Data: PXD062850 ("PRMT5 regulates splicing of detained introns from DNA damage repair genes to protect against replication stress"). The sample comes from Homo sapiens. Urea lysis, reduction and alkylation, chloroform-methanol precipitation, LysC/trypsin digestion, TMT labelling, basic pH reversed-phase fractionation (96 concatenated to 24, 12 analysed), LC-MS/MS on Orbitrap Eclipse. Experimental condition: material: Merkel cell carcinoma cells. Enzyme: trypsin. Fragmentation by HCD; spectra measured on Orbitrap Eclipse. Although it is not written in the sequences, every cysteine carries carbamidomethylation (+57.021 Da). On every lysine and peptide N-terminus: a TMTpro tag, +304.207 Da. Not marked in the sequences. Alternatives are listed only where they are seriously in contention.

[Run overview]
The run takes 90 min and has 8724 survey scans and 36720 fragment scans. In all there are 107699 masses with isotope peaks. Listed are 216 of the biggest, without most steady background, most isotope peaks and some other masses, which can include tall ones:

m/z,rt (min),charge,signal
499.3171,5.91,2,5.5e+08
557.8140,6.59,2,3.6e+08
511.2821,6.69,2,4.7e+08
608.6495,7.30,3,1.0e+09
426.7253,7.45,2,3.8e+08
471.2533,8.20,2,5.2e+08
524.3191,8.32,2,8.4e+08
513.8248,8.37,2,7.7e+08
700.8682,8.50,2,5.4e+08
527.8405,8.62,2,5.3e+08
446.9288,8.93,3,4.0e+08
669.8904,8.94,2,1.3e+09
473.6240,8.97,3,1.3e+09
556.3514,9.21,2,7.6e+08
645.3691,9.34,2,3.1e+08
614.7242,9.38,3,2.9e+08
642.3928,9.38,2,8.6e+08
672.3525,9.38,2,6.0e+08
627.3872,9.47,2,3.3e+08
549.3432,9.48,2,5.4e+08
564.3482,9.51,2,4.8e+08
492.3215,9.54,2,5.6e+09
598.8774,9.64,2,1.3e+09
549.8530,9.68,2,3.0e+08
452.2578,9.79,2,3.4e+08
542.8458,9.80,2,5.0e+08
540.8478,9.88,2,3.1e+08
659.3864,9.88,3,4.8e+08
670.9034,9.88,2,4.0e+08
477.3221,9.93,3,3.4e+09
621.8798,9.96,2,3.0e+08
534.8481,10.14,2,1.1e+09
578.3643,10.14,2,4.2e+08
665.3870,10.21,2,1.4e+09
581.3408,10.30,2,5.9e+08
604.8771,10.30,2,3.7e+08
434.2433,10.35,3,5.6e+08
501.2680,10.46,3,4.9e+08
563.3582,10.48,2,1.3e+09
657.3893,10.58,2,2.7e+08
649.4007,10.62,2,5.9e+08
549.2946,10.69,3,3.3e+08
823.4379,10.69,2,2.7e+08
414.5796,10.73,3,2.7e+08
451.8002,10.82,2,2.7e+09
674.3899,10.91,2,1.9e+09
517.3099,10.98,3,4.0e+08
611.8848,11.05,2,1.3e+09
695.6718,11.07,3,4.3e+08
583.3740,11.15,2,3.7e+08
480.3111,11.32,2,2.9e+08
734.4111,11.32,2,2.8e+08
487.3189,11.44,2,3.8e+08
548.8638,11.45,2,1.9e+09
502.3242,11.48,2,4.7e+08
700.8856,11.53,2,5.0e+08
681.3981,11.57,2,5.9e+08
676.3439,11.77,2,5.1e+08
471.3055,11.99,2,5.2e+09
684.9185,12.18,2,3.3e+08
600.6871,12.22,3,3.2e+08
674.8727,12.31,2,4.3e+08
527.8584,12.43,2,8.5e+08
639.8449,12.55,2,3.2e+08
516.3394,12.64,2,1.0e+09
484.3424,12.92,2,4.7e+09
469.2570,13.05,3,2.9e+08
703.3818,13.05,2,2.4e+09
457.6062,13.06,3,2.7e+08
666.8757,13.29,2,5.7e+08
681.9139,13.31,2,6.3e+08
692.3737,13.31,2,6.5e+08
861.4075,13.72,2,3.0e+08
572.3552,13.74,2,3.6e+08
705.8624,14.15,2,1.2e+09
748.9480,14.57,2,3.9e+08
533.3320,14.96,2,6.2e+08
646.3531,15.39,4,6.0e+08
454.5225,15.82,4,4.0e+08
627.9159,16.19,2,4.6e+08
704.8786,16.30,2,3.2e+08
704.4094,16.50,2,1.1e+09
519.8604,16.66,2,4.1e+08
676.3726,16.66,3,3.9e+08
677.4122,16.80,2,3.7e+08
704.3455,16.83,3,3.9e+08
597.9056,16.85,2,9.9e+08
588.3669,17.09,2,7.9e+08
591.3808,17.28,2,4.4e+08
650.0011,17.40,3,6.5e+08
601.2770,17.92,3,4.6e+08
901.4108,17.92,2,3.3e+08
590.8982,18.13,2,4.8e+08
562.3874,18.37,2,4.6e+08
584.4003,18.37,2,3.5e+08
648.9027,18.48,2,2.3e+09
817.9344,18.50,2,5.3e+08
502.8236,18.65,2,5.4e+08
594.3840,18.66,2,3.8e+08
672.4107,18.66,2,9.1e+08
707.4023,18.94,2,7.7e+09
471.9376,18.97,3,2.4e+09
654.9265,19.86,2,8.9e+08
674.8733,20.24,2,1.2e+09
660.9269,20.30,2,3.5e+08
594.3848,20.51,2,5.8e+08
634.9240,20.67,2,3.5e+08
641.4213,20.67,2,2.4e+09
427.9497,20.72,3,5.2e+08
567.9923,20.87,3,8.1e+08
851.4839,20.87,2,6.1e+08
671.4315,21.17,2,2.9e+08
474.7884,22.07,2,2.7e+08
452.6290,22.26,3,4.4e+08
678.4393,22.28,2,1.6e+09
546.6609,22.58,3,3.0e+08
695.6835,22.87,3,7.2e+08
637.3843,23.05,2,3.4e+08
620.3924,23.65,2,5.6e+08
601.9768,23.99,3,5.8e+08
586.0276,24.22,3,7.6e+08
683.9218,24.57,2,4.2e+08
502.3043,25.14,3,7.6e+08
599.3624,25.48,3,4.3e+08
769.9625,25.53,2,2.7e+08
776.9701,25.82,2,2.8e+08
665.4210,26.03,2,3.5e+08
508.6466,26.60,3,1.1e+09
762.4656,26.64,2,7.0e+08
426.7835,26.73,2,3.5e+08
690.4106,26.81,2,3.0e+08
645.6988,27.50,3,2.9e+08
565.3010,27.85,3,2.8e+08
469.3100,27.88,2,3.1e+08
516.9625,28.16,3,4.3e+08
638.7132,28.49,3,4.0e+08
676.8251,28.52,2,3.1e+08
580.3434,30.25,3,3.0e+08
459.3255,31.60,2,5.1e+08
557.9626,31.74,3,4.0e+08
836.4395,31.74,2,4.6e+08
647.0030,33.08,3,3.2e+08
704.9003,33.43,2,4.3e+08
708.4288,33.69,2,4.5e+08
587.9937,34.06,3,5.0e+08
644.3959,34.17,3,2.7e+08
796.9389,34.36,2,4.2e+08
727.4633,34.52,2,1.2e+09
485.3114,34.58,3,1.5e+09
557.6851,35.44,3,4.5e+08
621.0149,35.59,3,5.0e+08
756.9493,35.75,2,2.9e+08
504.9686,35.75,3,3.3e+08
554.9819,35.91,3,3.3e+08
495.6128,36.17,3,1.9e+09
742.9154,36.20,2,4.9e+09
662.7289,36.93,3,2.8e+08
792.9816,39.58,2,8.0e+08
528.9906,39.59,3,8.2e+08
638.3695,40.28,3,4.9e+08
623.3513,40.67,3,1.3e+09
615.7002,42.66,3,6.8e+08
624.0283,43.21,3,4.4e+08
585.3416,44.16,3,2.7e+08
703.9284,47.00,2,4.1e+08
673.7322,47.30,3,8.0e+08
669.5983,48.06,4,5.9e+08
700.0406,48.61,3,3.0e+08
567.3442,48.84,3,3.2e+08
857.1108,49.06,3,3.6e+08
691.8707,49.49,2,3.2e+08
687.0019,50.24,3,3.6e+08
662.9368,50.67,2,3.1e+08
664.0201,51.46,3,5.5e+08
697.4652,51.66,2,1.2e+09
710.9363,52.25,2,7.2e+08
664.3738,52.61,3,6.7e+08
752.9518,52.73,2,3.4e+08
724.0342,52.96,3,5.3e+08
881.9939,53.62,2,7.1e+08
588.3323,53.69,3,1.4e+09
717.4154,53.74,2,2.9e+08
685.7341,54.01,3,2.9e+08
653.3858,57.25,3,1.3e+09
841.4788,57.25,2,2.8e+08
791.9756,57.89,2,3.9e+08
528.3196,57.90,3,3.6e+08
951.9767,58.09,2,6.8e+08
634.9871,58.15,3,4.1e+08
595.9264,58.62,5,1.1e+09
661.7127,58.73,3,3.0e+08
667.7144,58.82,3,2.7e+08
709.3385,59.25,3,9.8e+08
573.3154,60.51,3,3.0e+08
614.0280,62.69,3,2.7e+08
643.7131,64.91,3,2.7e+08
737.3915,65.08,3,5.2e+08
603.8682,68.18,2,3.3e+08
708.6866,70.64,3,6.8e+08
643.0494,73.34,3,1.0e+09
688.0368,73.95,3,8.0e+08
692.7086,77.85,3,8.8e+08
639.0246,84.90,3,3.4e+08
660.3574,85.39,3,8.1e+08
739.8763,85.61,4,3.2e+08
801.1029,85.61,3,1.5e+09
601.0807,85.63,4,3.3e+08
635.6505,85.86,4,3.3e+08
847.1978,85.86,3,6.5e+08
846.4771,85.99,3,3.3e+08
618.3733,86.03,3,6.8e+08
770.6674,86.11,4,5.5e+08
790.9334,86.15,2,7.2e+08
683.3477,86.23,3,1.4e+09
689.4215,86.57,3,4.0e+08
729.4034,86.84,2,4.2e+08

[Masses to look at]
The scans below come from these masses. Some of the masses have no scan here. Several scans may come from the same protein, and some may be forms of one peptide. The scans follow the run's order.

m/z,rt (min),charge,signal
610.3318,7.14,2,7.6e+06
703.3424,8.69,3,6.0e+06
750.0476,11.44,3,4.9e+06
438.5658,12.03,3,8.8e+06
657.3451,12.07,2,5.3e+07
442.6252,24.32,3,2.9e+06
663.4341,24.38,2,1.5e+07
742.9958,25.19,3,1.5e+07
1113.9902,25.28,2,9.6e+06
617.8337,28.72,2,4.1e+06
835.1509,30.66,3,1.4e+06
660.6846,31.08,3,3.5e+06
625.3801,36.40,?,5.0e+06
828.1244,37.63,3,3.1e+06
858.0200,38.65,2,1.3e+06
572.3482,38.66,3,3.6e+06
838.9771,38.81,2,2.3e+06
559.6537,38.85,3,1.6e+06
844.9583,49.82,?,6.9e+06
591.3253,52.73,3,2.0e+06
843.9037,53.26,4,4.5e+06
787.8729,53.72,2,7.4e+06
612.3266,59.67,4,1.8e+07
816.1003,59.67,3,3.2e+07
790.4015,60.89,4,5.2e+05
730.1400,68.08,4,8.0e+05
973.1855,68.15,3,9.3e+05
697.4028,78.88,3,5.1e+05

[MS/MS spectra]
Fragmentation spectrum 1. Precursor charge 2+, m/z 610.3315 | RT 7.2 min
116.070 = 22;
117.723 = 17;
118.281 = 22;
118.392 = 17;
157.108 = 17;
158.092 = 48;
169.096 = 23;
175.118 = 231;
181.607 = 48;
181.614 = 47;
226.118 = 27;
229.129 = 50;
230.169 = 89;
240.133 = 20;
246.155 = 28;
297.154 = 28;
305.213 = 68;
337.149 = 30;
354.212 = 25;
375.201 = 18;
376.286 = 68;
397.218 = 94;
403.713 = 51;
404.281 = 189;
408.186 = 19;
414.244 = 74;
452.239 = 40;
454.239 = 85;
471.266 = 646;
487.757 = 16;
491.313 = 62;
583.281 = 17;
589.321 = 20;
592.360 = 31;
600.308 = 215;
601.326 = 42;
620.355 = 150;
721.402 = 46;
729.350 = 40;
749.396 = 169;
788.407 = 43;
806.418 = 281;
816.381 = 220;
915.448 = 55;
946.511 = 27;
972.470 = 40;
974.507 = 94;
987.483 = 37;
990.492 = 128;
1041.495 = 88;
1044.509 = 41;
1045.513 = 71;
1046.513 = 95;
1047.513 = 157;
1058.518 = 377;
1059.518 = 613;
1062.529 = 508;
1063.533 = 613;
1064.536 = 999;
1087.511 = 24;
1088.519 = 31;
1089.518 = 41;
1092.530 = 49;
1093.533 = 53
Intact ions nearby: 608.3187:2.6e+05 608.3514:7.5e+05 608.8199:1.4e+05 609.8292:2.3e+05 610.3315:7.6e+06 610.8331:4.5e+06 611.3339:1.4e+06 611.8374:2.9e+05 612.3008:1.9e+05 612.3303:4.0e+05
Leading candidate: VSEEGPAAR
P(correct): 99%
Protein: Protein scribble homolog (SCRIB, Q14160)
Fragment assignments: [(157.11, "y1-H2O"), (158.09, "y1-NH3"), (175.12, "y1"), (226.12, "internal-GPA"), (229.13, "y2-NH3"), (240.13, "internal-PAA"), (246.16, "y2"), (297.15, "internal-GPAA"), (305.21, "whole tag"), (376.29, "a1"), (397.22, "y4-NH3"), (404.28, "b1"), (414.24, "y4"), (454.24, "y5-NH3"), (471.27, "y5"), (491.31, "b2"), (583.28, "y6-NH3"), (592.36, "a3"), (600.31, "y6"), (601.33, "parent-H2O²⁺"), (620.36, "b3"), (721.40, "a4"), (729.35, "y7"), (749.40, "b4"), (788.41, "b5-H2O"), (806.42, "b5"), (816.38, "y8"), (946.51, "a7"), (974.51, "b7")]

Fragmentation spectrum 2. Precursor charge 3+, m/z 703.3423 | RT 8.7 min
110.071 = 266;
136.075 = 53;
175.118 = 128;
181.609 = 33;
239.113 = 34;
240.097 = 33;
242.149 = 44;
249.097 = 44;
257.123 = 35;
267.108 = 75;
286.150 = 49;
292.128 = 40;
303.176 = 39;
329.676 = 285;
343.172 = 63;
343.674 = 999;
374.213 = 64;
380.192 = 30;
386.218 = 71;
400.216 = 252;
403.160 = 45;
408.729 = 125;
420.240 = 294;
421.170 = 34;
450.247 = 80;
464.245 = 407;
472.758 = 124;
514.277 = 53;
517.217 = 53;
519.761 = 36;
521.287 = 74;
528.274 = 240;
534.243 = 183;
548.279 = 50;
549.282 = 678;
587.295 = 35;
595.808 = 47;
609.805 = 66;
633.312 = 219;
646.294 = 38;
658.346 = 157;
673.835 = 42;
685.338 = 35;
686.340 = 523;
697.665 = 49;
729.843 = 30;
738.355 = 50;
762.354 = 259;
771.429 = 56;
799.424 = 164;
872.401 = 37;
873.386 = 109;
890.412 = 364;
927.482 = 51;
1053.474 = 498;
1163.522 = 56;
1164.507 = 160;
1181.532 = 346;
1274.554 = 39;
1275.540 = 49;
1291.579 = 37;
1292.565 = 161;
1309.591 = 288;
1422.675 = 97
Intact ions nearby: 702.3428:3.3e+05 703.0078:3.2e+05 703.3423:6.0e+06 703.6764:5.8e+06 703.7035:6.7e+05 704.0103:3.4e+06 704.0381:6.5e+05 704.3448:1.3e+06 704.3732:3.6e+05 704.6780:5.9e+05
Leading candidate: DEHLQQYQEVCAQR
P(correct): 99%
Protein: FK506-binding protein 15 (FKBP15, Q5T1M5)
Fragment assignments: [(110.07, "imm. H"), (136.08, "imm. Y"), (175.12, "y1"), (239.11, "internal-EH-CO"), (242.15, "internal-LQ"), (249.10, "internal-EH-H2O"), (257.12, "internal-QQ"), (267.11, "internal-EH"), (286.15, "y2-NH3"), (292.13, "internal-QY"), (303.18, "y2"), (343.67, "b3²⁺"), (374.21, "y3"), (380.19, "internal-EHL"), (400.22, "b4²⁺"), (403.16, "internal-YQE-H2O"), (420.24, "b1"), (421.17, "internal-YQE"), (464.25, "b5²⁺"), (517.22, "y4-NH3"), (519.76, "b6-NH3²⁺"), (521.29, "a2"), (528.27, "b6²⁺"), (534.24, "y4"), (549.28, "b2"), (609.81, "b7²⁺"), (633.31, "y5"), (646.29, "y10-H2O²⁺"), (658.35, "a3"), (673.84, "b8²⁺"), (686.34, "b3"), (697.67, "parent-NH3³⁺"), (729.84, "b9-NH3²⁺"), (738.36, "b9²⁺"), (762.35, "y6"), (771.43, "a4"), (799.42, "b4"), (872.40, "y7-H2O"), (873.39, "y7-NH3"), (890.41, "y7"), (927.48, "b5"), (1053.47, "y8"), (1163.52, "y9-H2O"), (1164.51, "y9-NH3"), (1181.53, "y9"), (1291.58, "y10-H2O"), (1292.57, "y10-NH3"), (1309.59, "y10"), (1422.68, "y11")]

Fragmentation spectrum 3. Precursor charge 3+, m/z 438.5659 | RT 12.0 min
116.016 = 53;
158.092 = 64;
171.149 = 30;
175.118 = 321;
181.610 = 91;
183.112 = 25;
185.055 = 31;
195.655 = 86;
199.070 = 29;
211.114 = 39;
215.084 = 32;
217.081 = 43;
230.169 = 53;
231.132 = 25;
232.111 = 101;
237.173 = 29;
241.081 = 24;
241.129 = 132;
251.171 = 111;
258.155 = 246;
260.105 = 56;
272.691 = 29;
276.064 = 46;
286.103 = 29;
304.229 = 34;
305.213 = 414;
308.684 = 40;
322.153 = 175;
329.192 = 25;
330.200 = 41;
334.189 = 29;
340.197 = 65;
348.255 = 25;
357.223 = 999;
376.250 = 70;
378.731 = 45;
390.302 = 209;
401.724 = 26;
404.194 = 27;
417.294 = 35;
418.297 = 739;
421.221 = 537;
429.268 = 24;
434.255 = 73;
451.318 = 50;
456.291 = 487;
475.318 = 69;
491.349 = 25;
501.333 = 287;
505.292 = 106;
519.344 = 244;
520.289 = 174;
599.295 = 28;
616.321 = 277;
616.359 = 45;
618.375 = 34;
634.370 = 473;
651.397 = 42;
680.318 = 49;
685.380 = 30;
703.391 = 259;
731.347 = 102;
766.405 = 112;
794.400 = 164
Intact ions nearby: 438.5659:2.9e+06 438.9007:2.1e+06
Leading candidate: LTDCVVM(ox)R
P(correct): 99%
Protein: Heterogeneous nuclear ribonucleoprotein A1 (HNRNPA1, P09651) (or a close relative)
Fragment assignments: [(158.09, "y1-NH3"), (175.12, "y1"), (199.07, "internal-TD-H2O"), (211.11, "y3²⁺"), (217.08, "internal-TD"), (232.11, "internal-CV-CO"), (258.16, "y2-CH4SO"), (260.11, "internal-CV"), (276.06, "internal-DC"), (305.21, "whole tag"), (322.15, "y2"), (357.22, "y3-CH4SO"), (390.30, "a1"), (404.19, "y3-NH3"), (418.30, "b1"), (421.22, "y3"), (456.29, "y4-CH4SO"), (491.35, "a2"), (501.33, "b2-H2O"), (519.34, "b2"), (520.29, "y4"), (616.32, "y5-CH4SO"), (616.36, "b3-H2O"), (634.37, "b3"), (680.32, "y5"), (731.35, "y6-CH4SO"), (766.41, "a4"), (794.40, "b4")]

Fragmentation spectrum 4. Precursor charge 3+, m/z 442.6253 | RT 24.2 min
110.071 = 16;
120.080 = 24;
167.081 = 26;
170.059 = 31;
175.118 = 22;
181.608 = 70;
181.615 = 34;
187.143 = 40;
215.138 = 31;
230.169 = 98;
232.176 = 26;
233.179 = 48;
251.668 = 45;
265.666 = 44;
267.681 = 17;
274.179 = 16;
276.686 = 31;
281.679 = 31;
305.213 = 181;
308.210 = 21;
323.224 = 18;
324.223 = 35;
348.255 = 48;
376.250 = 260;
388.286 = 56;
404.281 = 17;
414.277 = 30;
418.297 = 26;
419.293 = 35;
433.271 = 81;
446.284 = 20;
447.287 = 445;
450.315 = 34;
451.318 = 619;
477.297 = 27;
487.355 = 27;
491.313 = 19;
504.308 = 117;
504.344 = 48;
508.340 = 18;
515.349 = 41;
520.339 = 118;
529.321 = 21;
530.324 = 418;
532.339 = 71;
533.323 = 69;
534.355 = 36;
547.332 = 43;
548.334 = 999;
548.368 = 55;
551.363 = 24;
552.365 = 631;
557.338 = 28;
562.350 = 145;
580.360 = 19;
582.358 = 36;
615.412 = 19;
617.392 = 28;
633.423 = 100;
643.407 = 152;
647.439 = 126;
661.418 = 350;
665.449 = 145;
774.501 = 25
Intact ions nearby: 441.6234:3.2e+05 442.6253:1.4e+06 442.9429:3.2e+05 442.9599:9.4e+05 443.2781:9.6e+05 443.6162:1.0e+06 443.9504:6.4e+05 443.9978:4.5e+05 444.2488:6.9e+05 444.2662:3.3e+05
Leading candidate: AATILTK
P(correct): 95%
Protein: Condensin complex subunit 2 (NCAPH, Q15003)
Fragment assignments: [(187.14, "internal-TI-CO"), (215.14, "internal-TI"), (267.68, "y2-H2O²⁺"), (276.69, "y2²⁺"), (305.21, "whole tag"), (324.22, "y3-H2O²⁺"), (348.26, "a1"), (376.25, "b1"), (419.29, "a2"), (447.29, "b2"), (451.32, "y1"), (520.34, "a3"), (530.32, "b3-H2O"), (534.36, "y2-H2O"), (548.33, "b3"), (552.37, "y2"), (633.42, "a4"), (643.41, "b4-H2O"), (647.44, "y3-H2O"), (661.42, "b4"), (665.45, "y3"), (774.50, "b5")]

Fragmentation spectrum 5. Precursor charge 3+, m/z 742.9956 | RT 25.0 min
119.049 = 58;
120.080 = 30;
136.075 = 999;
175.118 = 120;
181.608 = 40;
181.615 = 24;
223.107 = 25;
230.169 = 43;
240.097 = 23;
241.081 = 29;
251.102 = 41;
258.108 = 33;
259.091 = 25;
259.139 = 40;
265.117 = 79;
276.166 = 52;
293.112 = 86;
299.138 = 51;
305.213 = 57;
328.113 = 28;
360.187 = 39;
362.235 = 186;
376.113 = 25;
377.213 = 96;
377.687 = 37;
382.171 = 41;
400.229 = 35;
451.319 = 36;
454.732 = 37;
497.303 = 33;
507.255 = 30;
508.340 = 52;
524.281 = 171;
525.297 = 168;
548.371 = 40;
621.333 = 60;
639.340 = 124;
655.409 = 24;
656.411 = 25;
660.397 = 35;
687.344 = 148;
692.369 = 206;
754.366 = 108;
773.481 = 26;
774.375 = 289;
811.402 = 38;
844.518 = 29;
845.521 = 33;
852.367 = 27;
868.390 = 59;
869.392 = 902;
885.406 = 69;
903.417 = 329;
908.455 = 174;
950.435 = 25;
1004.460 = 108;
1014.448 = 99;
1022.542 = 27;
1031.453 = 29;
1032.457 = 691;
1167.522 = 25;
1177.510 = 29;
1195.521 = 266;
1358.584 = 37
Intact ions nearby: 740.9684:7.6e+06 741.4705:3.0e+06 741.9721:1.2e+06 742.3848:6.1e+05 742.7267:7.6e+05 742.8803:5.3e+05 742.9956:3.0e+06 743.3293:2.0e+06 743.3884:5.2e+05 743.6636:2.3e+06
Leading candidate: GYNDDYYEESYFTTR
P(correct): 99%
Protein: Emerin (EMD, P50402)
Fragment assignments: [(120.08, "imm. F"), (136.08, "imm. Y"), (175.12, "y1"), (223.11, "internal-SY-CO"), (241.08, "internal-EE-H2O"), (251.10, "internal-SY"), (259.09, "internal-EE"), (259.14, "y2-NH3"), (265.12, "internal-YE-CO"), (276.17, "y2"), (293.11, "internal-YE"), (305.21, "whole tag"), (360.19, "y3-NH3"), (362.24, "b1"), (377.21, "y3"), (497.30, "a2"), (507.26, "y4-NH3"), (524.28, "y4"), (525.30, "b2"), (621.33, "b3-H2O"), (639.34, "b3"), (687.34, "y5"), (754.37, "b4"), (774.38, "y6"), (852.37, "b5-NH3"), (869.39, "b5"), (885.41, "y7-H2O"), (903.42, "y7"), (1004.46, "a6"), (1014.45, "b6-H2O"), (1032.46, "b6"), (1167.52, "a7"), (1177.51, "b7-H2O"), (1195.52, "b7"), (1358.58, "y10")]

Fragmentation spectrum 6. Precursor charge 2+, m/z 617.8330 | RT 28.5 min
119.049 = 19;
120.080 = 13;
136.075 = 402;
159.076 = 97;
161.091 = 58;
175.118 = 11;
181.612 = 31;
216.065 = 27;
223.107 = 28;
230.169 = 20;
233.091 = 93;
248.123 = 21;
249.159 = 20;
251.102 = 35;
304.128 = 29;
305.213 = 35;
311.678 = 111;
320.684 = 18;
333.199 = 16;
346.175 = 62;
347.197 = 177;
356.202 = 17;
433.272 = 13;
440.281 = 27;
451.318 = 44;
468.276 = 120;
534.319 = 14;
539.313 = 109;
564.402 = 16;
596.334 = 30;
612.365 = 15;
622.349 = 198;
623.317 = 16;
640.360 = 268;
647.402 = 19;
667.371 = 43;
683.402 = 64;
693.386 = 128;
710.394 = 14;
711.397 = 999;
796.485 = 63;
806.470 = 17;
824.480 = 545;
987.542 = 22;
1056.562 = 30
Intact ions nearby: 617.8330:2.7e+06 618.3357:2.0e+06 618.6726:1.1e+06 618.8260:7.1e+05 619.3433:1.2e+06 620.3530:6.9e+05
Leading candidate: YATALYSAA
P(correct): 99%
Protein: ATP synthase peripheral stalk subunit OSCP, mitochondrial (ATP5PO, P48047)
Fragment assignments: [(136.08, "imm. Y"), (159.08, "internal-SA"), (161.09, "y2"), (223.11, "internal-YS-CO"), (233.09, "internal-YS-H2O"), (248.12, "y3"), (251.10, "internal-YS"), (305.21, "whole tag"), (440.28, "a1"), (468.28, "b1"), (539.31, "b2"), (612.37, "a3"), (622.35, "b3-H2O"), (640.36, "b3"), (683.40, "a4"), (693.39, "b4-H2O"), (711.40, "b4"), (796.49, "a5"), (806.47, "b5-H2O"), (824.48, "b5"), (987.54, "b6"), (1056.56, "b7-H2O")]

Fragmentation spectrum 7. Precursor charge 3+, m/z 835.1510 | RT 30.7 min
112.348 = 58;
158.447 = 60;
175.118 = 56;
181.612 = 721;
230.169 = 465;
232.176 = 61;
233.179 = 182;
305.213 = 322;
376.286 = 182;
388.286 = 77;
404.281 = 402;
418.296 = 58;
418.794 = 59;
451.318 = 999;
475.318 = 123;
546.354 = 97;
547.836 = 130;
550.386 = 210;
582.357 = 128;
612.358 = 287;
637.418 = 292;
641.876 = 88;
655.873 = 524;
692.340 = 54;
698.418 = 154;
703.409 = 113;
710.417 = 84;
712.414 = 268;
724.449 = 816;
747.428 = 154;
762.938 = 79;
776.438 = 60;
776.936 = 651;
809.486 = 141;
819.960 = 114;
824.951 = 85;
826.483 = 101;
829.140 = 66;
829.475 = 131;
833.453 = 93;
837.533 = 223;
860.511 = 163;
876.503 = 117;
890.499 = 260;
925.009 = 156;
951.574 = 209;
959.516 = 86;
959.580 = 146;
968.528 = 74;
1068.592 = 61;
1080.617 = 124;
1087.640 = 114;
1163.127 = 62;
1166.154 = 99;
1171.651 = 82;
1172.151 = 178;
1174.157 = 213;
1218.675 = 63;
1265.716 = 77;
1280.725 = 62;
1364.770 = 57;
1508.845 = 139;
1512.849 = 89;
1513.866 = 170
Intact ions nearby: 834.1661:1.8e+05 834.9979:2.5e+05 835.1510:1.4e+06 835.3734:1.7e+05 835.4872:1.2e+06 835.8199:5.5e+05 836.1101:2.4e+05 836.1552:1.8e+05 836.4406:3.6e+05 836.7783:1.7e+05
Leading candidate: VKEEESLENISSVK
P(correct): 99%
Protein: Rab3 GTPase-activating protein catalytic subunit (RAB3GAP1, Q15042)
Fragment assignments: [(305.21, "whole tag"), (376.29, "a1"), (404.28, "b1"), (418.79, "b2²⁺"), (451.32, "y1"), (547.84, "b4²⁺"), (550.39, "y2"), (612.36, "b5²⁺"), (637.42, "y3"), (655.87, "b6²⁺"), (703.41, "b7-H2O²⁺"), (712.41, "b7²⁺"), (724.45, "y4"), (776.94, "b8²⁺"), (824.95, "b9-H2O²⁺"), (829.14, "parent-H2O³⁺"), (829.48, "parent-NH3³⁺"), (837.53, "y5"), (890.50, "b10²⁺"), (925.01, "b11-H2O²⁺"), (951.57, "y6"), (968.53, "b12-H2O²⁺"), (1080.62, "y7"), (1280.73, "y9")]

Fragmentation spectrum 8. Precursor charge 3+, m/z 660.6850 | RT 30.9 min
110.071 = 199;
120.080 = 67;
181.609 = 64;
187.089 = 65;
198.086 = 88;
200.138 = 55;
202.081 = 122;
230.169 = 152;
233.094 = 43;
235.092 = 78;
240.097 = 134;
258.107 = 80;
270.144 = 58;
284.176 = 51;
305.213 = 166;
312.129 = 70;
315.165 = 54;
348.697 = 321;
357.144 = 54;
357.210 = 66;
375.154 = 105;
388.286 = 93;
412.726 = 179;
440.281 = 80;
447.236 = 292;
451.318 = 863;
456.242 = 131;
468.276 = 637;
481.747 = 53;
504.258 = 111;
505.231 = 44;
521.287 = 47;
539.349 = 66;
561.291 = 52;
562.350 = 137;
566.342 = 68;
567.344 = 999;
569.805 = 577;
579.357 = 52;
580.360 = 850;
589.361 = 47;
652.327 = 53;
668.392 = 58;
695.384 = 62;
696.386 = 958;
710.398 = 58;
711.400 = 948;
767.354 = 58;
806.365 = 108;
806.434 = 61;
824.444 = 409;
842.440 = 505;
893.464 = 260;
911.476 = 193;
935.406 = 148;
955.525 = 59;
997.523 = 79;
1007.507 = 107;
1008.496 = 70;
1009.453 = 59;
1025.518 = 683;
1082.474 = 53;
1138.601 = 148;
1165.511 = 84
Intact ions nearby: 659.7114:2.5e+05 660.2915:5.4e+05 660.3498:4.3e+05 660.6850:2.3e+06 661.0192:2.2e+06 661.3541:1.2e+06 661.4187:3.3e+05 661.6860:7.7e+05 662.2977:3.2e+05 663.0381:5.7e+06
Leading candidate: YVEQSNLMMEK
P(correct): 99%
Protein: FK506-binding protein 15 (FKBP15, Q5T1M5)
Fragment assignments: [(202.08, "internal-SN"), (240.10, "internal-EQ-H2O"), (258.11, "internal-EQ"), (305.21, "whole tag"), (315.17, "internal-SNL"), (440.28, "a1"), (451.32, "y1"), (468.28, "b1"), (539.35, "a2"), (562.35, "y2-H2O"), (567.34, "b2"), (580.36, "y2"), (668.39, "a3"), (696.39, "b3"), (711.40, "y3"), (806.43, "b4-H2O"), (824.44, "b4"), (842.44, "y4"), (893.46, "b5-H2O"), (911.48, "b5"), (955.53, "y5"), (997.52, "a6"), (1007.51, "b6-H2O"), (1008.50, "b6-NH3"), (1025.52, "b6"), (1138.60, "b7")]

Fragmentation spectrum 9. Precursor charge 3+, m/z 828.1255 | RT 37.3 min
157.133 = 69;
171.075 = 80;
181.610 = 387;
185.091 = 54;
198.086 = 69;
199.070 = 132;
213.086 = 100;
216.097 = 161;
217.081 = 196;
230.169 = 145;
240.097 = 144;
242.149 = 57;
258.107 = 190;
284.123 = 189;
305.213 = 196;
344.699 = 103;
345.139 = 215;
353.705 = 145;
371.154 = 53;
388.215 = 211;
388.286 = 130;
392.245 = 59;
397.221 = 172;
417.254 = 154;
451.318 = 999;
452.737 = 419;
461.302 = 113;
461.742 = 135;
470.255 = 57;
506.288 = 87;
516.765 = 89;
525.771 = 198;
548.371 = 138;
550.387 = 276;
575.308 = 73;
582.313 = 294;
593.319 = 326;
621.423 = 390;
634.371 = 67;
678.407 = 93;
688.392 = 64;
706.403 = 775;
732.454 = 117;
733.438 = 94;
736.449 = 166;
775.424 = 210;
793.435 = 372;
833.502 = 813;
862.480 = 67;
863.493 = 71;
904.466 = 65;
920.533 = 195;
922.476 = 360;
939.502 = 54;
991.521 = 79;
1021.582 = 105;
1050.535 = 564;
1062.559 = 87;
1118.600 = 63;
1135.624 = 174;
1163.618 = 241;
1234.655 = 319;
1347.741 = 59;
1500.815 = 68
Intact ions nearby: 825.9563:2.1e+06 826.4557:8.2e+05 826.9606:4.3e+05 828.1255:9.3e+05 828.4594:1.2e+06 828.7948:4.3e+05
Leading candidate: SNSLSEQLAINTSPDAVK
P(correct): 99%
Protein: FK506-binding protein 15 (FKBP15, Q5T1M5)
Fragment assignments: [(185.09, "internal-SP"), (198.09, "internal-NT-H2O"), (199.07, "internal-SE-H2O"), (213.09, "internal-PD"), (216.10, "internal-NT"), (217.08, "internal-SE"), (240.10, "internal-EQ-H2O"), (242.15, "internal-QL"), (258.11, "internal-EQ"), (284.12, "internal-PDA"), (305.21, "whole tag"), (345.14, "internal-SEQ"), (371.15, "internal-SPDA"), (392.25, "b1"), (417.25, "y5²⁺"), (451.32, "y1"), (506.29, "b2"), (550.39, "y2"), (575.31, "b3-H2O"), (593.32, "b3"), (621.42, "y3"), (678.41, "a4"), (688.39, "b4-H2O"), (706.40, "b4"), (736.45, "y4"), (775.42, "b5-H2O"), (793.44, "b5"), (833.50, "y5"), (904.47, "b6-H2O"), (920.53, "y6"), (922.48, "b6"), (1021.58, "y7"), (1050.54, "b7"), (1118.60, "y8-NH3"), (1135.62, "y8"), (1163.62, "b8"), (1234.66, "b9"), (1347.74, "b10")]

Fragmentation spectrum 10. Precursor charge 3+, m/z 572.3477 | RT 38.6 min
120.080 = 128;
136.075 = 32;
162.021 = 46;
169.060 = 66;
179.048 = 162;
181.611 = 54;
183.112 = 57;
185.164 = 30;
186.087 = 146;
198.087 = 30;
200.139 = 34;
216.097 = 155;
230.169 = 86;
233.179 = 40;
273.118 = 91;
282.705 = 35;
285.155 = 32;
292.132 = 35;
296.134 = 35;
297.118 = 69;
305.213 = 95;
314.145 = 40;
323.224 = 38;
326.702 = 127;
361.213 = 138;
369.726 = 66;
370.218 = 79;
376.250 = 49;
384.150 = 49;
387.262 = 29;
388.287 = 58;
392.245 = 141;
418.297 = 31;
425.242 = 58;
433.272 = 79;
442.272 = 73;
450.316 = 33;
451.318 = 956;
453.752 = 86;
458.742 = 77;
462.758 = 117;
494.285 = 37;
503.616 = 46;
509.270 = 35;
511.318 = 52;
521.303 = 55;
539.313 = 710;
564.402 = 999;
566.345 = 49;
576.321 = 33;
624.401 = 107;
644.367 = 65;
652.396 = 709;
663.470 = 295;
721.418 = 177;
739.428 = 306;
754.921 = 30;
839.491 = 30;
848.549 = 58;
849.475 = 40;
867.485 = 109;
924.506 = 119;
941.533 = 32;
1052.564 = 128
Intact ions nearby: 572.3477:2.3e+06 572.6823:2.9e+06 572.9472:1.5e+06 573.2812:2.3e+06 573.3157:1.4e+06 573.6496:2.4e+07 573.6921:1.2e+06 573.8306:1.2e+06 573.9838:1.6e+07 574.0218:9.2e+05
Leading candidate: SFLSQGQVLK
P(correct): 99%
Protein: ATP synthase peripheral stalk subunit OSCP, mitochondrial (ATP5PO, P48047)
Fragment assignments: [(120.08, "imm. F"), (186.09, "internal-QG"), (198.09, "internal-SQ-H2O"), (216.10, "internal-SQ"), (273.12, "internal-SQG"), (282.71, "y2²⁺"), (285.16, "internal-GQV"), (305.21, "whole tag"), (314.15, "internal-QGQ"), (392.25, "b1"), (451.32, "y1"), (511.32, "a2"), (521.30, "b2-H2O"), (539.31, "b2"), (564.40, "y2"), (566.35, "parent-H2O³⁺"), (624.40, "a3"), (652.40, "b3"), (663.47, "y3"), (721.42, "b4-H2O"), (739.43, "b4"), (839.49, "a5"), (848.55, "y5"), (849.48, "b5-H2O"), (867.49, "b5"), (924.51, "b6"), (1052.56, "b7")]

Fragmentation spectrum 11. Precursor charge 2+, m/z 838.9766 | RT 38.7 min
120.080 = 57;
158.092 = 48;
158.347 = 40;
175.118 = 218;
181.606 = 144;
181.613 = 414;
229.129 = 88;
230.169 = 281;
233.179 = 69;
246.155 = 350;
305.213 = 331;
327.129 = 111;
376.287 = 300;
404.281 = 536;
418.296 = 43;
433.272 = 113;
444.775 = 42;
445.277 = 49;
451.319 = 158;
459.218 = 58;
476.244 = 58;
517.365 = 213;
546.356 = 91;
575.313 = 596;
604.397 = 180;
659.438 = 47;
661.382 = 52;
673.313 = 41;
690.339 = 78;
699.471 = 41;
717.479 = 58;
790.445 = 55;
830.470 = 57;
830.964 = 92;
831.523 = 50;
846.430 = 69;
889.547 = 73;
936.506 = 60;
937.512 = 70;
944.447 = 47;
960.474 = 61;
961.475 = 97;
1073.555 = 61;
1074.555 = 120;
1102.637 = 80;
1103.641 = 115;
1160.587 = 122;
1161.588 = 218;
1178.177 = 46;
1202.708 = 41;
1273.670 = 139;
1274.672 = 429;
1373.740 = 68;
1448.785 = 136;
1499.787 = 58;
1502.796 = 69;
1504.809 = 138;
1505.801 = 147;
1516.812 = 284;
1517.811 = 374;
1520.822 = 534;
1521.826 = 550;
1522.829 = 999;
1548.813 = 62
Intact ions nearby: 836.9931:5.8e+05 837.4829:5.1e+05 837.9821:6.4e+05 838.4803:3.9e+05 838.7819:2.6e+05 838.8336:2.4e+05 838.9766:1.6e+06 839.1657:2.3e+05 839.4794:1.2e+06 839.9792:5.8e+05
Leading candidate: VLSINGVDVTEAR
P(correct): 99%
Protein: Protein scribble homolog (SCRIB, Q14160)
Fragment assignments: [(158.09, "y1-NH3"), (175.12, "y1"), (229.13, "y2-NH3"), (246.16, "y2"), (305.21, "whole tag"), (376.29, "a1"), (404.28, "b1"), (459.22, "y4-NH3"), (476.24, "y4"), (517.37, "b2"), (575.31, "y5"), (604.40, "b3"), (673.31, "y6-NH3"), (690.34, "y6"), (699.47, "b4-H2O"), (717.48, "b4"), (830.47, "parent-NH3²⁺"), (831.52, "b5"), (846.43, "y8"), (960.47, "y9"), (1073.56, "y10"), (1102.64, "b8"), (1160.59, "y11"), (1273.67, "y12")]

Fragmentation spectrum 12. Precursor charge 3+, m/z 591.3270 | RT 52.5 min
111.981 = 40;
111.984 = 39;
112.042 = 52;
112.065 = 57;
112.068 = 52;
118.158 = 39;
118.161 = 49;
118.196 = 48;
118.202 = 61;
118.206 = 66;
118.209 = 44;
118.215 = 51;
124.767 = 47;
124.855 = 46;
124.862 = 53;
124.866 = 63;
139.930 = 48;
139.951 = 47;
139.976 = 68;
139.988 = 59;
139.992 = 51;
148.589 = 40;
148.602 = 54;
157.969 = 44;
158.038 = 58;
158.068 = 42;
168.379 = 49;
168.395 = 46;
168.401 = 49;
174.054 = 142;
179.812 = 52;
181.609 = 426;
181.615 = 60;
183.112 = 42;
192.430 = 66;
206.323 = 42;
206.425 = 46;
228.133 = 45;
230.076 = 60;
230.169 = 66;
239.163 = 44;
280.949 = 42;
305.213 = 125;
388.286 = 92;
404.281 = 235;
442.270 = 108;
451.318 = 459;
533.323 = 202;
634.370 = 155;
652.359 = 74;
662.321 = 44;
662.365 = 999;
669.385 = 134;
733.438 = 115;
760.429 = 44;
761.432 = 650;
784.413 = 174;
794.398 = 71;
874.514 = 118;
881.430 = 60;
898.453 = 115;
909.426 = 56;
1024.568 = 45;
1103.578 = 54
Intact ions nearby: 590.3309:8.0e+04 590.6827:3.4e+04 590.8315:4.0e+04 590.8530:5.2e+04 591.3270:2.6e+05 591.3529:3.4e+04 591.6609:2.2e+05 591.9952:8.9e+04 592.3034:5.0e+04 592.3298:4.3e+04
Leading candidate: VEEVLNDW(diox)K
P(correct): 90%
Protein: Rab3 GTPase-activating protein catalytic subunit (RAB3GAP1, Q15042)
Fragment assignments: [(228.13, "internal-LN"), (230.08, "internal-ND"), (305.21, "whole tag"), (404.28, "b1"), (451.32, "y1"), (533.32, "b2"), (634.37, "a3"), (652.36, "y2-NH3"), (662.37, "b3"), (669.39, "y2"), (733.44, "a4"), (761.43, "b4"), (784.41, "y3"), (874.51, "b5"), (881.43, "y4-NH3"), (898.45, "y4"), (1103.58, "b7")]

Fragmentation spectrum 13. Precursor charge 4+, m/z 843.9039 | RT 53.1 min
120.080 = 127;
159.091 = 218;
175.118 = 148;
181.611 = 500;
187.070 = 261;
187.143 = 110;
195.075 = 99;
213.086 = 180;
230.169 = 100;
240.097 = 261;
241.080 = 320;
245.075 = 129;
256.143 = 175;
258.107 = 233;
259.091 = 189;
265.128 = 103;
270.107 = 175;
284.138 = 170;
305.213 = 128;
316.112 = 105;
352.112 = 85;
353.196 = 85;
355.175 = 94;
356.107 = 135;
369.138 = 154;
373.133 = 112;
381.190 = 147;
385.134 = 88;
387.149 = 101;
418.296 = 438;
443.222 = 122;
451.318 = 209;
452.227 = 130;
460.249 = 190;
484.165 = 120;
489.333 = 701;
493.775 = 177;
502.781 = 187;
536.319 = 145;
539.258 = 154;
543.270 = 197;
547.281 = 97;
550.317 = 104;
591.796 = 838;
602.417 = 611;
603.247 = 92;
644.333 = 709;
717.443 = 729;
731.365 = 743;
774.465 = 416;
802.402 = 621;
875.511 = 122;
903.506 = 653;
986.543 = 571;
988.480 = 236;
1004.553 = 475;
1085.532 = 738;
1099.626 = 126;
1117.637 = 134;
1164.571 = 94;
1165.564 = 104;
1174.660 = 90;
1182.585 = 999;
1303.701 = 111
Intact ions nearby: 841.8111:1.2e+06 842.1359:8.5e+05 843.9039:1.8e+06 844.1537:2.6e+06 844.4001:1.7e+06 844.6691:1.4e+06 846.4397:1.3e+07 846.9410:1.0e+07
Leading candidate: LALDGETLGEEEQEDEQPPWASPSPTSR
P(correct): 99%
Protein: Protein scribble homolog (SCRIB, Q14160)
Fragment assignments: [(159.09, "imm. W"), (175.12, "y1"), (187.07, "internal-GE"), (240.10, "internal-EQ-H2O"), (241.08, "internal-EE-H2O"), (245.08, "internal-ED"), (256.14, "internal-PW-CO"), (258.11, "internal-EQ"), (259.09, "internal-EE"), (284.14, "internal-PW"), (305.21, "whole tag"), (316.11, "internal-GEE"), (355.18, "internal-PWA"), (369.14, "internal-EEQ-H2O"), (373.13, "internal-QED"), (381.19, "internal-PPW"), (387.15, "internal-EEQ"), (418.30, "b1"), (443.22, "y4-NH3"), (452.23, "internal-PPWA"), (460.25, "y4"), (489.33, "b2"), (539.26, "internal-PPWAS"), (543.27, "y10²⁺"), (547.28, "y5"), (591.80, "y11²⁺"), (602.42, "b3"), (644.33, "y6"), (717.44, "b4"), (731.37, "y7"), (774.47, "b5"), (802.40, "y8"), (875.51, "a6"), (903.51, "b6"), (986.54, "b7-H2O"), (988.48, "y9"), (1004.55, "b7"), (1085.53, "y10"), (1099.63, "b8-H2O"), (1117.64, "b8"), (1164.57, "y11-H2O"), (1165.56, "y11-NH3"), (1174.66, "b9"), (1182.59, "y11"), (1303.70, "b10")]

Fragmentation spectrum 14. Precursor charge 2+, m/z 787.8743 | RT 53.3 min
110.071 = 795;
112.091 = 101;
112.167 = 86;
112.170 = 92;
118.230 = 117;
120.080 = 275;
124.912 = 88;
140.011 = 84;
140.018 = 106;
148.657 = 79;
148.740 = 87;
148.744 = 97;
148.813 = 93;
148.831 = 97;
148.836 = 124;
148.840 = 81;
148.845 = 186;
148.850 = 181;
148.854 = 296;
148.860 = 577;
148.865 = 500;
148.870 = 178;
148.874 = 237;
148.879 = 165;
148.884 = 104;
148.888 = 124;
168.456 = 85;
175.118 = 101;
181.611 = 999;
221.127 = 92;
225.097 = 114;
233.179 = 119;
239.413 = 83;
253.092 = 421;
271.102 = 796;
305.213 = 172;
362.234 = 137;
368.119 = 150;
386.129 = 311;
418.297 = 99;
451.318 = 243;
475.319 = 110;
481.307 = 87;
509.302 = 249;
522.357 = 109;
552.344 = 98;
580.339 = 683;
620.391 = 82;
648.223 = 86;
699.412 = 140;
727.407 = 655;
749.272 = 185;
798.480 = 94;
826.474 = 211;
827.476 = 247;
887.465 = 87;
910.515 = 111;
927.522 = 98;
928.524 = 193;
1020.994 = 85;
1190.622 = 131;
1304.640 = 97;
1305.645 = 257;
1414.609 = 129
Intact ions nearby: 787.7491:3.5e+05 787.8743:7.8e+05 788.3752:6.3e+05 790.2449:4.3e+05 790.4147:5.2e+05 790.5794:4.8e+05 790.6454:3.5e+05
Leading candidate: GFAFVTFDDHD
P(correct): 99%
Protein: Heterogeneous nuclear ribonucleoprotein A1 (HNRNPA1, P09651) (or a close relative)
Fragment assignments: [(110.07, "imm. H"), (120.08, "imm. F"), (253.09, "y2-H2O"), (271.10, "y2"), (305.21, "whole tag"), (362.23, "b1"), (368.12, "y3-H2O"), (386.13, "y3"), (481.31, "a2"), (509.30, "b2"), (552.34, "a3"), (580.34, "b3"), (648.22, "y5"), (699.41, "a4"), (727.41, "b4"), (749.27, "y6"), (798.48, "a5"), (826.47, "b5"), (927.52, "b6"), (1304.64, "b9")]

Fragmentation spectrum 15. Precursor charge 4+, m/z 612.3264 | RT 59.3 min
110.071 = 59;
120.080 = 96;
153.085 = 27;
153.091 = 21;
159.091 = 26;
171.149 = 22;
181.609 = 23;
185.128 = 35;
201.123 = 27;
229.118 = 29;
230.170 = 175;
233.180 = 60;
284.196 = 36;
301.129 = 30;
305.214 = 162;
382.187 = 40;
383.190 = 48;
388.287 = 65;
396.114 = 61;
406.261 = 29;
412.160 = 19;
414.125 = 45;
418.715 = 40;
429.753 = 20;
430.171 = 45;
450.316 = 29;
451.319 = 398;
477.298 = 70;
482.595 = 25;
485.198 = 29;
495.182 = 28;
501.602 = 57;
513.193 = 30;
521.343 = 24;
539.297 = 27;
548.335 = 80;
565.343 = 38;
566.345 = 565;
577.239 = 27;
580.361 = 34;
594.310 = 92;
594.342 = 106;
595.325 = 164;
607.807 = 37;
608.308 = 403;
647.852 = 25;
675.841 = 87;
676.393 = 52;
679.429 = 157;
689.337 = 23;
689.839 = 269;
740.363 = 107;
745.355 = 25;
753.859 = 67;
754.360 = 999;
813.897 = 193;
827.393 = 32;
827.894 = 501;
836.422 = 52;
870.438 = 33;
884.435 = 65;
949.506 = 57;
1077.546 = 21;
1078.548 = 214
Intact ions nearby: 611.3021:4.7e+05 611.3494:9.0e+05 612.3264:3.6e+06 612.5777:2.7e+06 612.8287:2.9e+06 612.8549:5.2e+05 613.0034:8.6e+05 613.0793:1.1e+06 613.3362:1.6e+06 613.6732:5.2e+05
Leading candidate: TAAQCLEHYEFLLDK
P(correct): 99%
Protein: Cell division cycle 5-like protein (CDC5L, Q99459)
Fragment assignments: [(110.07, "imm. H"), (120.08, "imm. F"), (201.12, "internal-LD-CO"), (229.12, "internal-LD"), (301.13, "internal-HY"), (305.21, "whole tag"), (406.26, "b1"), (412.16, "internal-EHY-H2O"), (430.17, "internal-EHY"), (451.32, "y1"), (477.30, "b2"), (548.34, "b3"), (566.35, "y2"), (577.24, "internal-HYEF"), (608.31, "b8²⁺"), (676.39, "b4"), (679.43, "y3"), (689.84, "b9²⁺"), (745.36, "b10-H2O²⁺"), (754.36, "b10²⁺"), (827.89, "b11²⁺"), (836.42, "b5"), (884.44, "b12²⁺"), (949.51, "b6"), (1078.55, "b7")]

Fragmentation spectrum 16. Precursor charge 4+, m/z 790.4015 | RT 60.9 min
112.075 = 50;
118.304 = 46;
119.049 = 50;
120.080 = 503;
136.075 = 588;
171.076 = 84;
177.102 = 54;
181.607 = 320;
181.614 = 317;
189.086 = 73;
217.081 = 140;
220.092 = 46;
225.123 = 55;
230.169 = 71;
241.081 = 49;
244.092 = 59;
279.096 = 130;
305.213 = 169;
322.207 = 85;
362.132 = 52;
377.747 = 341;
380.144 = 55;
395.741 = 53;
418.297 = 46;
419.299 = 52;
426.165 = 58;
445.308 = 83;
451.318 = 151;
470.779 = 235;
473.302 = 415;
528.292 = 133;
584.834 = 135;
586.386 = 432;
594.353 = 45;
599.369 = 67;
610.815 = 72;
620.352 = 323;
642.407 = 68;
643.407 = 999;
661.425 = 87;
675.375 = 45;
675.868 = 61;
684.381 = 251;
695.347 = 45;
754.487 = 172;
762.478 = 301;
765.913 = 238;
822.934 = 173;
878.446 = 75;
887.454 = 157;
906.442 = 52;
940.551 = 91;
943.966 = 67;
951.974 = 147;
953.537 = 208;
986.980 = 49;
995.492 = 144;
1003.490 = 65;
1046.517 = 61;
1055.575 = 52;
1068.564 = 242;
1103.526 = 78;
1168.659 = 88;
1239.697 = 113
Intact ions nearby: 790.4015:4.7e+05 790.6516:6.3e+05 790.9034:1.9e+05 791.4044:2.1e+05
Leading candidate: PALGFYDTSEENYQALDADFRK
P(correct): 99%
Protein: Cell division cycle 5-like protein (CDC5L, Q99459)
Fragment assignments: [(120.08, "imm. F"), (136.08, "imm. Y"), (171.08, "internal-TS-H2O"), (189.09, "internal-TS"), (217.08, "internal-DT"), (244.09, "internal-EN"), (279.10, "internal-YD"), (305.21, "whole tag"), (362.13, "internal-YDT-H2O"), (377.75, "y3²⁺"), (380.14, "internal-YDT"), (426.17, "internal-FYD"), (445.31, "a2"), (451.32, "y1"), (470.78, "y5²⁺"), (473.30, "b2"), (528.29, "y6²⁺"), (584.83, "y7²⁺"), (586.39, "b3"), (620.35, "y8²⁺"), (643.41, "b4"), (675.38, "y9-H2O²⁺"), (675.87, "y9-NH3²⁺"), (684.38, "y9²⁺"), (754.49, "y3"), (765.91, "y10²⁺"), (822.93, "y11²⁺"), (878.45, "y12-H2O²⁺"), (887.45, "y12²⁺"), (940.55, "y5"), (951.97, "y13²⁺"), (953.54, "b6"), (986.98, "y14-NH3²⁺"), (995.49, "y14²⁺"), (1055.58, "y6"), (1068.56, "b7"), (1103.53, "y16²⁺"), (1168.66, "y7"), (1239.70, "y8")]

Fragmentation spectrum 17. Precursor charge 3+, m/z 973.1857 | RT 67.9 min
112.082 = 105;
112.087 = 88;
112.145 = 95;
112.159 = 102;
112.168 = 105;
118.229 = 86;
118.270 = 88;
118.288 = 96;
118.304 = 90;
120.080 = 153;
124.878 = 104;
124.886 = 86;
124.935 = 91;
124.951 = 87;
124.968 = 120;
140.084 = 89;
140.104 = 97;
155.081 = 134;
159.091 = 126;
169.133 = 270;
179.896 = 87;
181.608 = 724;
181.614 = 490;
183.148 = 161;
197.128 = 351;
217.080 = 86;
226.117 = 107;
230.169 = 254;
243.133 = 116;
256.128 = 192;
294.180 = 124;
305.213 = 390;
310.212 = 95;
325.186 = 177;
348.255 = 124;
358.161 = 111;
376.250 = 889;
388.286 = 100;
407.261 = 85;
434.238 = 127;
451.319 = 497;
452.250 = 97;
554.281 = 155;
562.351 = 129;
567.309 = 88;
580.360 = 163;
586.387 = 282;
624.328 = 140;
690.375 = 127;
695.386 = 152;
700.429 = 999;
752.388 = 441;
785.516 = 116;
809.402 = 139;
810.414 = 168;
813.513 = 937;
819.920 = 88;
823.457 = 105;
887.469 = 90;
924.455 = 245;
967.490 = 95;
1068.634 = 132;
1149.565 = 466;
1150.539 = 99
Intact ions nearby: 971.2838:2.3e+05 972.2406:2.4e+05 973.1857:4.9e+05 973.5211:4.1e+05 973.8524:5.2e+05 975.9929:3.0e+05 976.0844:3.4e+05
Leading candidate: APLNIPGTPVLEDFPQNDDEK
P(correct): 99%
Protein: Condensin complex subunit 2 (NCAPH, Q15003)
Fragment assignments: [(120.08, "imm. F"), (155.08, "internal-PG"), (169.13, "internal-PV-CO"), (197.13, "internal-PV"), (226.12, "internal-PQ"), (243.13, "internal-LE"), (256.13, "internal-PGT"), (305.21, "whole tag"), (310.21, "internal-PVL"), (325.19, "internal-PLN"), (348.26, "a1"), (358.16, "internal-LED"), (376.25, "b1"), (451.32, "y1"), (452.25, "internal-PGTPV"), (554.28, "internal-PVLED"), (562.35, "y2-H2O"), (580.36, "y2"), (586.39, "b3"), (695.39, "y3"), (700.43, "b4"), (785.52, "a5"), (810.41, "y4"), (813.51, "b5"), (924.46, "y5"), (1068.63, "b8"), (1149.57, "y7")]

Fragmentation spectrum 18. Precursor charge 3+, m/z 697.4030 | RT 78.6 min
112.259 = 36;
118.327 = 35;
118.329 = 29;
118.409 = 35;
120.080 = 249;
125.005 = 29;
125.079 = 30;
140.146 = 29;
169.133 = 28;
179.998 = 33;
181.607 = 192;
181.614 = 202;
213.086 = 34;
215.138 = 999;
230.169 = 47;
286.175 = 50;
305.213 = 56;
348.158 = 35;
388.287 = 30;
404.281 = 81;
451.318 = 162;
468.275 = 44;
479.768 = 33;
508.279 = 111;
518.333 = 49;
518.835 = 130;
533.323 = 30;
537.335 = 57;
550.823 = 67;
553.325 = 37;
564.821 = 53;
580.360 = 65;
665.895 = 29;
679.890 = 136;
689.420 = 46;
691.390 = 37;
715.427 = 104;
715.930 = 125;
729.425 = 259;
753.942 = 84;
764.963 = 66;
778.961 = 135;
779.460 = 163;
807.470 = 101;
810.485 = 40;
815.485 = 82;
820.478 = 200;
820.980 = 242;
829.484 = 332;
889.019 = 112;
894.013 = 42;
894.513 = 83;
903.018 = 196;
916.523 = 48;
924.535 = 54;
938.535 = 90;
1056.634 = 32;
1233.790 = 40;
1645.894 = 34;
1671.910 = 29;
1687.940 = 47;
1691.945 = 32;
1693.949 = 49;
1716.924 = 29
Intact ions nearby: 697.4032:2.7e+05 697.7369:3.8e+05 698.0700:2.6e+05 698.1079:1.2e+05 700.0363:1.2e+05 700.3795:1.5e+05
Leading candidate: VETGILRPGMVVTFAPV
P(correct): 99%
Protein: Elongation factor 1-alpha 2 (EEF1A2, Q05639)
Fragment assignments: [(120.08, "imm. F"), (215.14, "y2"), (286.18, "y3"), (305.21, "whole tag"), (404.28, "b1"), (533.32, "b2"), (537.34, "b7²⁺"), (679.89, "b10²⁺"), (691.39, "b4"), (729.43, "b11²⁺"), (778.96, "b12²⁺"), (779.46, "b12²⁺ M+1"), (820.48, "b13-H2O²⁺"), (820.98, "b13-H2O²⁺ M+1"), (829.48, "b13²⁺"), (894.01, "b14-H2O²⁺"), (894.51, "b14-H2O²⁺ M+1"), (903.02, "b14²⁺"), (938.54, "b15²⁺"), (1056.63, "b7-NH3")]

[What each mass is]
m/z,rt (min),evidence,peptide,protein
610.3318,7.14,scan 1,VSEEGPAAR,SCRIB
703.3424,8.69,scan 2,DEHLQQYQEVCAQR,FKBP15
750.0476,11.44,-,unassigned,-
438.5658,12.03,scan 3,LTDCVVM(ox)R,HNRNPA1 (or a close relative)
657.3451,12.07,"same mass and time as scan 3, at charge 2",LTDCVVM(ox)R,HNRNPA1 (or a close relative)
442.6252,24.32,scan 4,AATILTK,NCAPH
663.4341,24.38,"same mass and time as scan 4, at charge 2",AATILTK,NCAPH
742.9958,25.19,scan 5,GYNDDYYEESYFTTR,EMD
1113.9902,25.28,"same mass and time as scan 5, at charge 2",GYNDDYYEESYFTTR,EMD
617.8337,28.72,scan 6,YATALYSAA,ATP5PO
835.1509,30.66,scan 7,VKEEESLENISSVK,RAB3GAP1
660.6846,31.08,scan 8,YVEQSNLMMEK,FKBP15
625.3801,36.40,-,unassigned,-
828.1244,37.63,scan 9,SNSLSEQLAINTSPDAVK,FKBP15
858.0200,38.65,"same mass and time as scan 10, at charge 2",SFLSQGQVLK,ATP5PO
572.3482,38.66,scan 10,SFLSQGQVLK,ATP5PO
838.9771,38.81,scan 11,VLSINGVDVTEAR,SCRIB
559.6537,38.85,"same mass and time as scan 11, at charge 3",VLSINGVDVTEAR,SCRIB
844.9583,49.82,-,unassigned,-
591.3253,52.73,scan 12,VEEVLNDW(diox)K,RAB3GAP1
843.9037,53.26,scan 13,LALDGETLGEEEQEDEQPPWASPSPTSR,SCRIB
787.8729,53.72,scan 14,GFAFVTFDDHD,HNRNPA1 (or a close relative)
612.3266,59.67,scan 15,TAAQCLEHYEFLLDK,CDC5L
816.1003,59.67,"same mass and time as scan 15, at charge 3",TAAQCLEHYEFLLDK,CDC5L
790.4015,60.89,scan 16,PALGFYDTSEENYQALDADFRK,CDC5L
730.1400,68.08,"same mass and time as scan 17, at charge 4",APLNIPGTPVLEDFPQNDDEK,NCAPH
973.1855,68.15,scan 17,APLNIPGTPVLEDFPQNDDEK,NCAPH
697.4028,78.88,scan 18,VETGILRPGMVVTFAPV,EEF1A2

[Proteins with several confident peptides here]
- Scans 1, 11 and 13: 3 peptides of Protein scribble homolog (SCRIB, Q14160). These scans cover residues 763-771, 915-927 and 1416-1443 of its 1655 residues.
- Scans 2, 8 and 9: 3 peptides of FK506-binding protein 15 (FKBP15, Q5T1M5). These scans cover residues 344-361, 605-615 and 818-831 of its 1219 residues.
- Scans 3 and 14: 2 peptides of Heterogeneous nuclear ribonucleoprotein A1 (HNRNPA1, P09651). These scans cover residues 40-47 and 147-157 of its 372 residues. Each could also come from a close relative.
- Scans 4 and 17: 2 peptides of Condensin complex subunit 2 (NCAPH, Q15003). These scans cover residues 42-62 and 489-495 of its 741 residues.
- Scans 6 and 10: 2 peptides of ATP synthase peripheral stalk subunit OSCP, mitochondrial (ATP5PO, P48047). These scans cover residues 41-49 and 163-172 of its 213 residues.
- Scans 7 and 12: 2 peptides of Rab3 GTPase-activating protein catalytic subunit (RAB3GAP1, Q15042). These scans cover residues 30-38 and 792-805 of its 981 residues.
- Scans 15 and 16: 2 peptides of Cell division cycle 5-like protein (CDC5L, Q99459). These scans cover residues 92-106 and 220-241 of its 802 residues.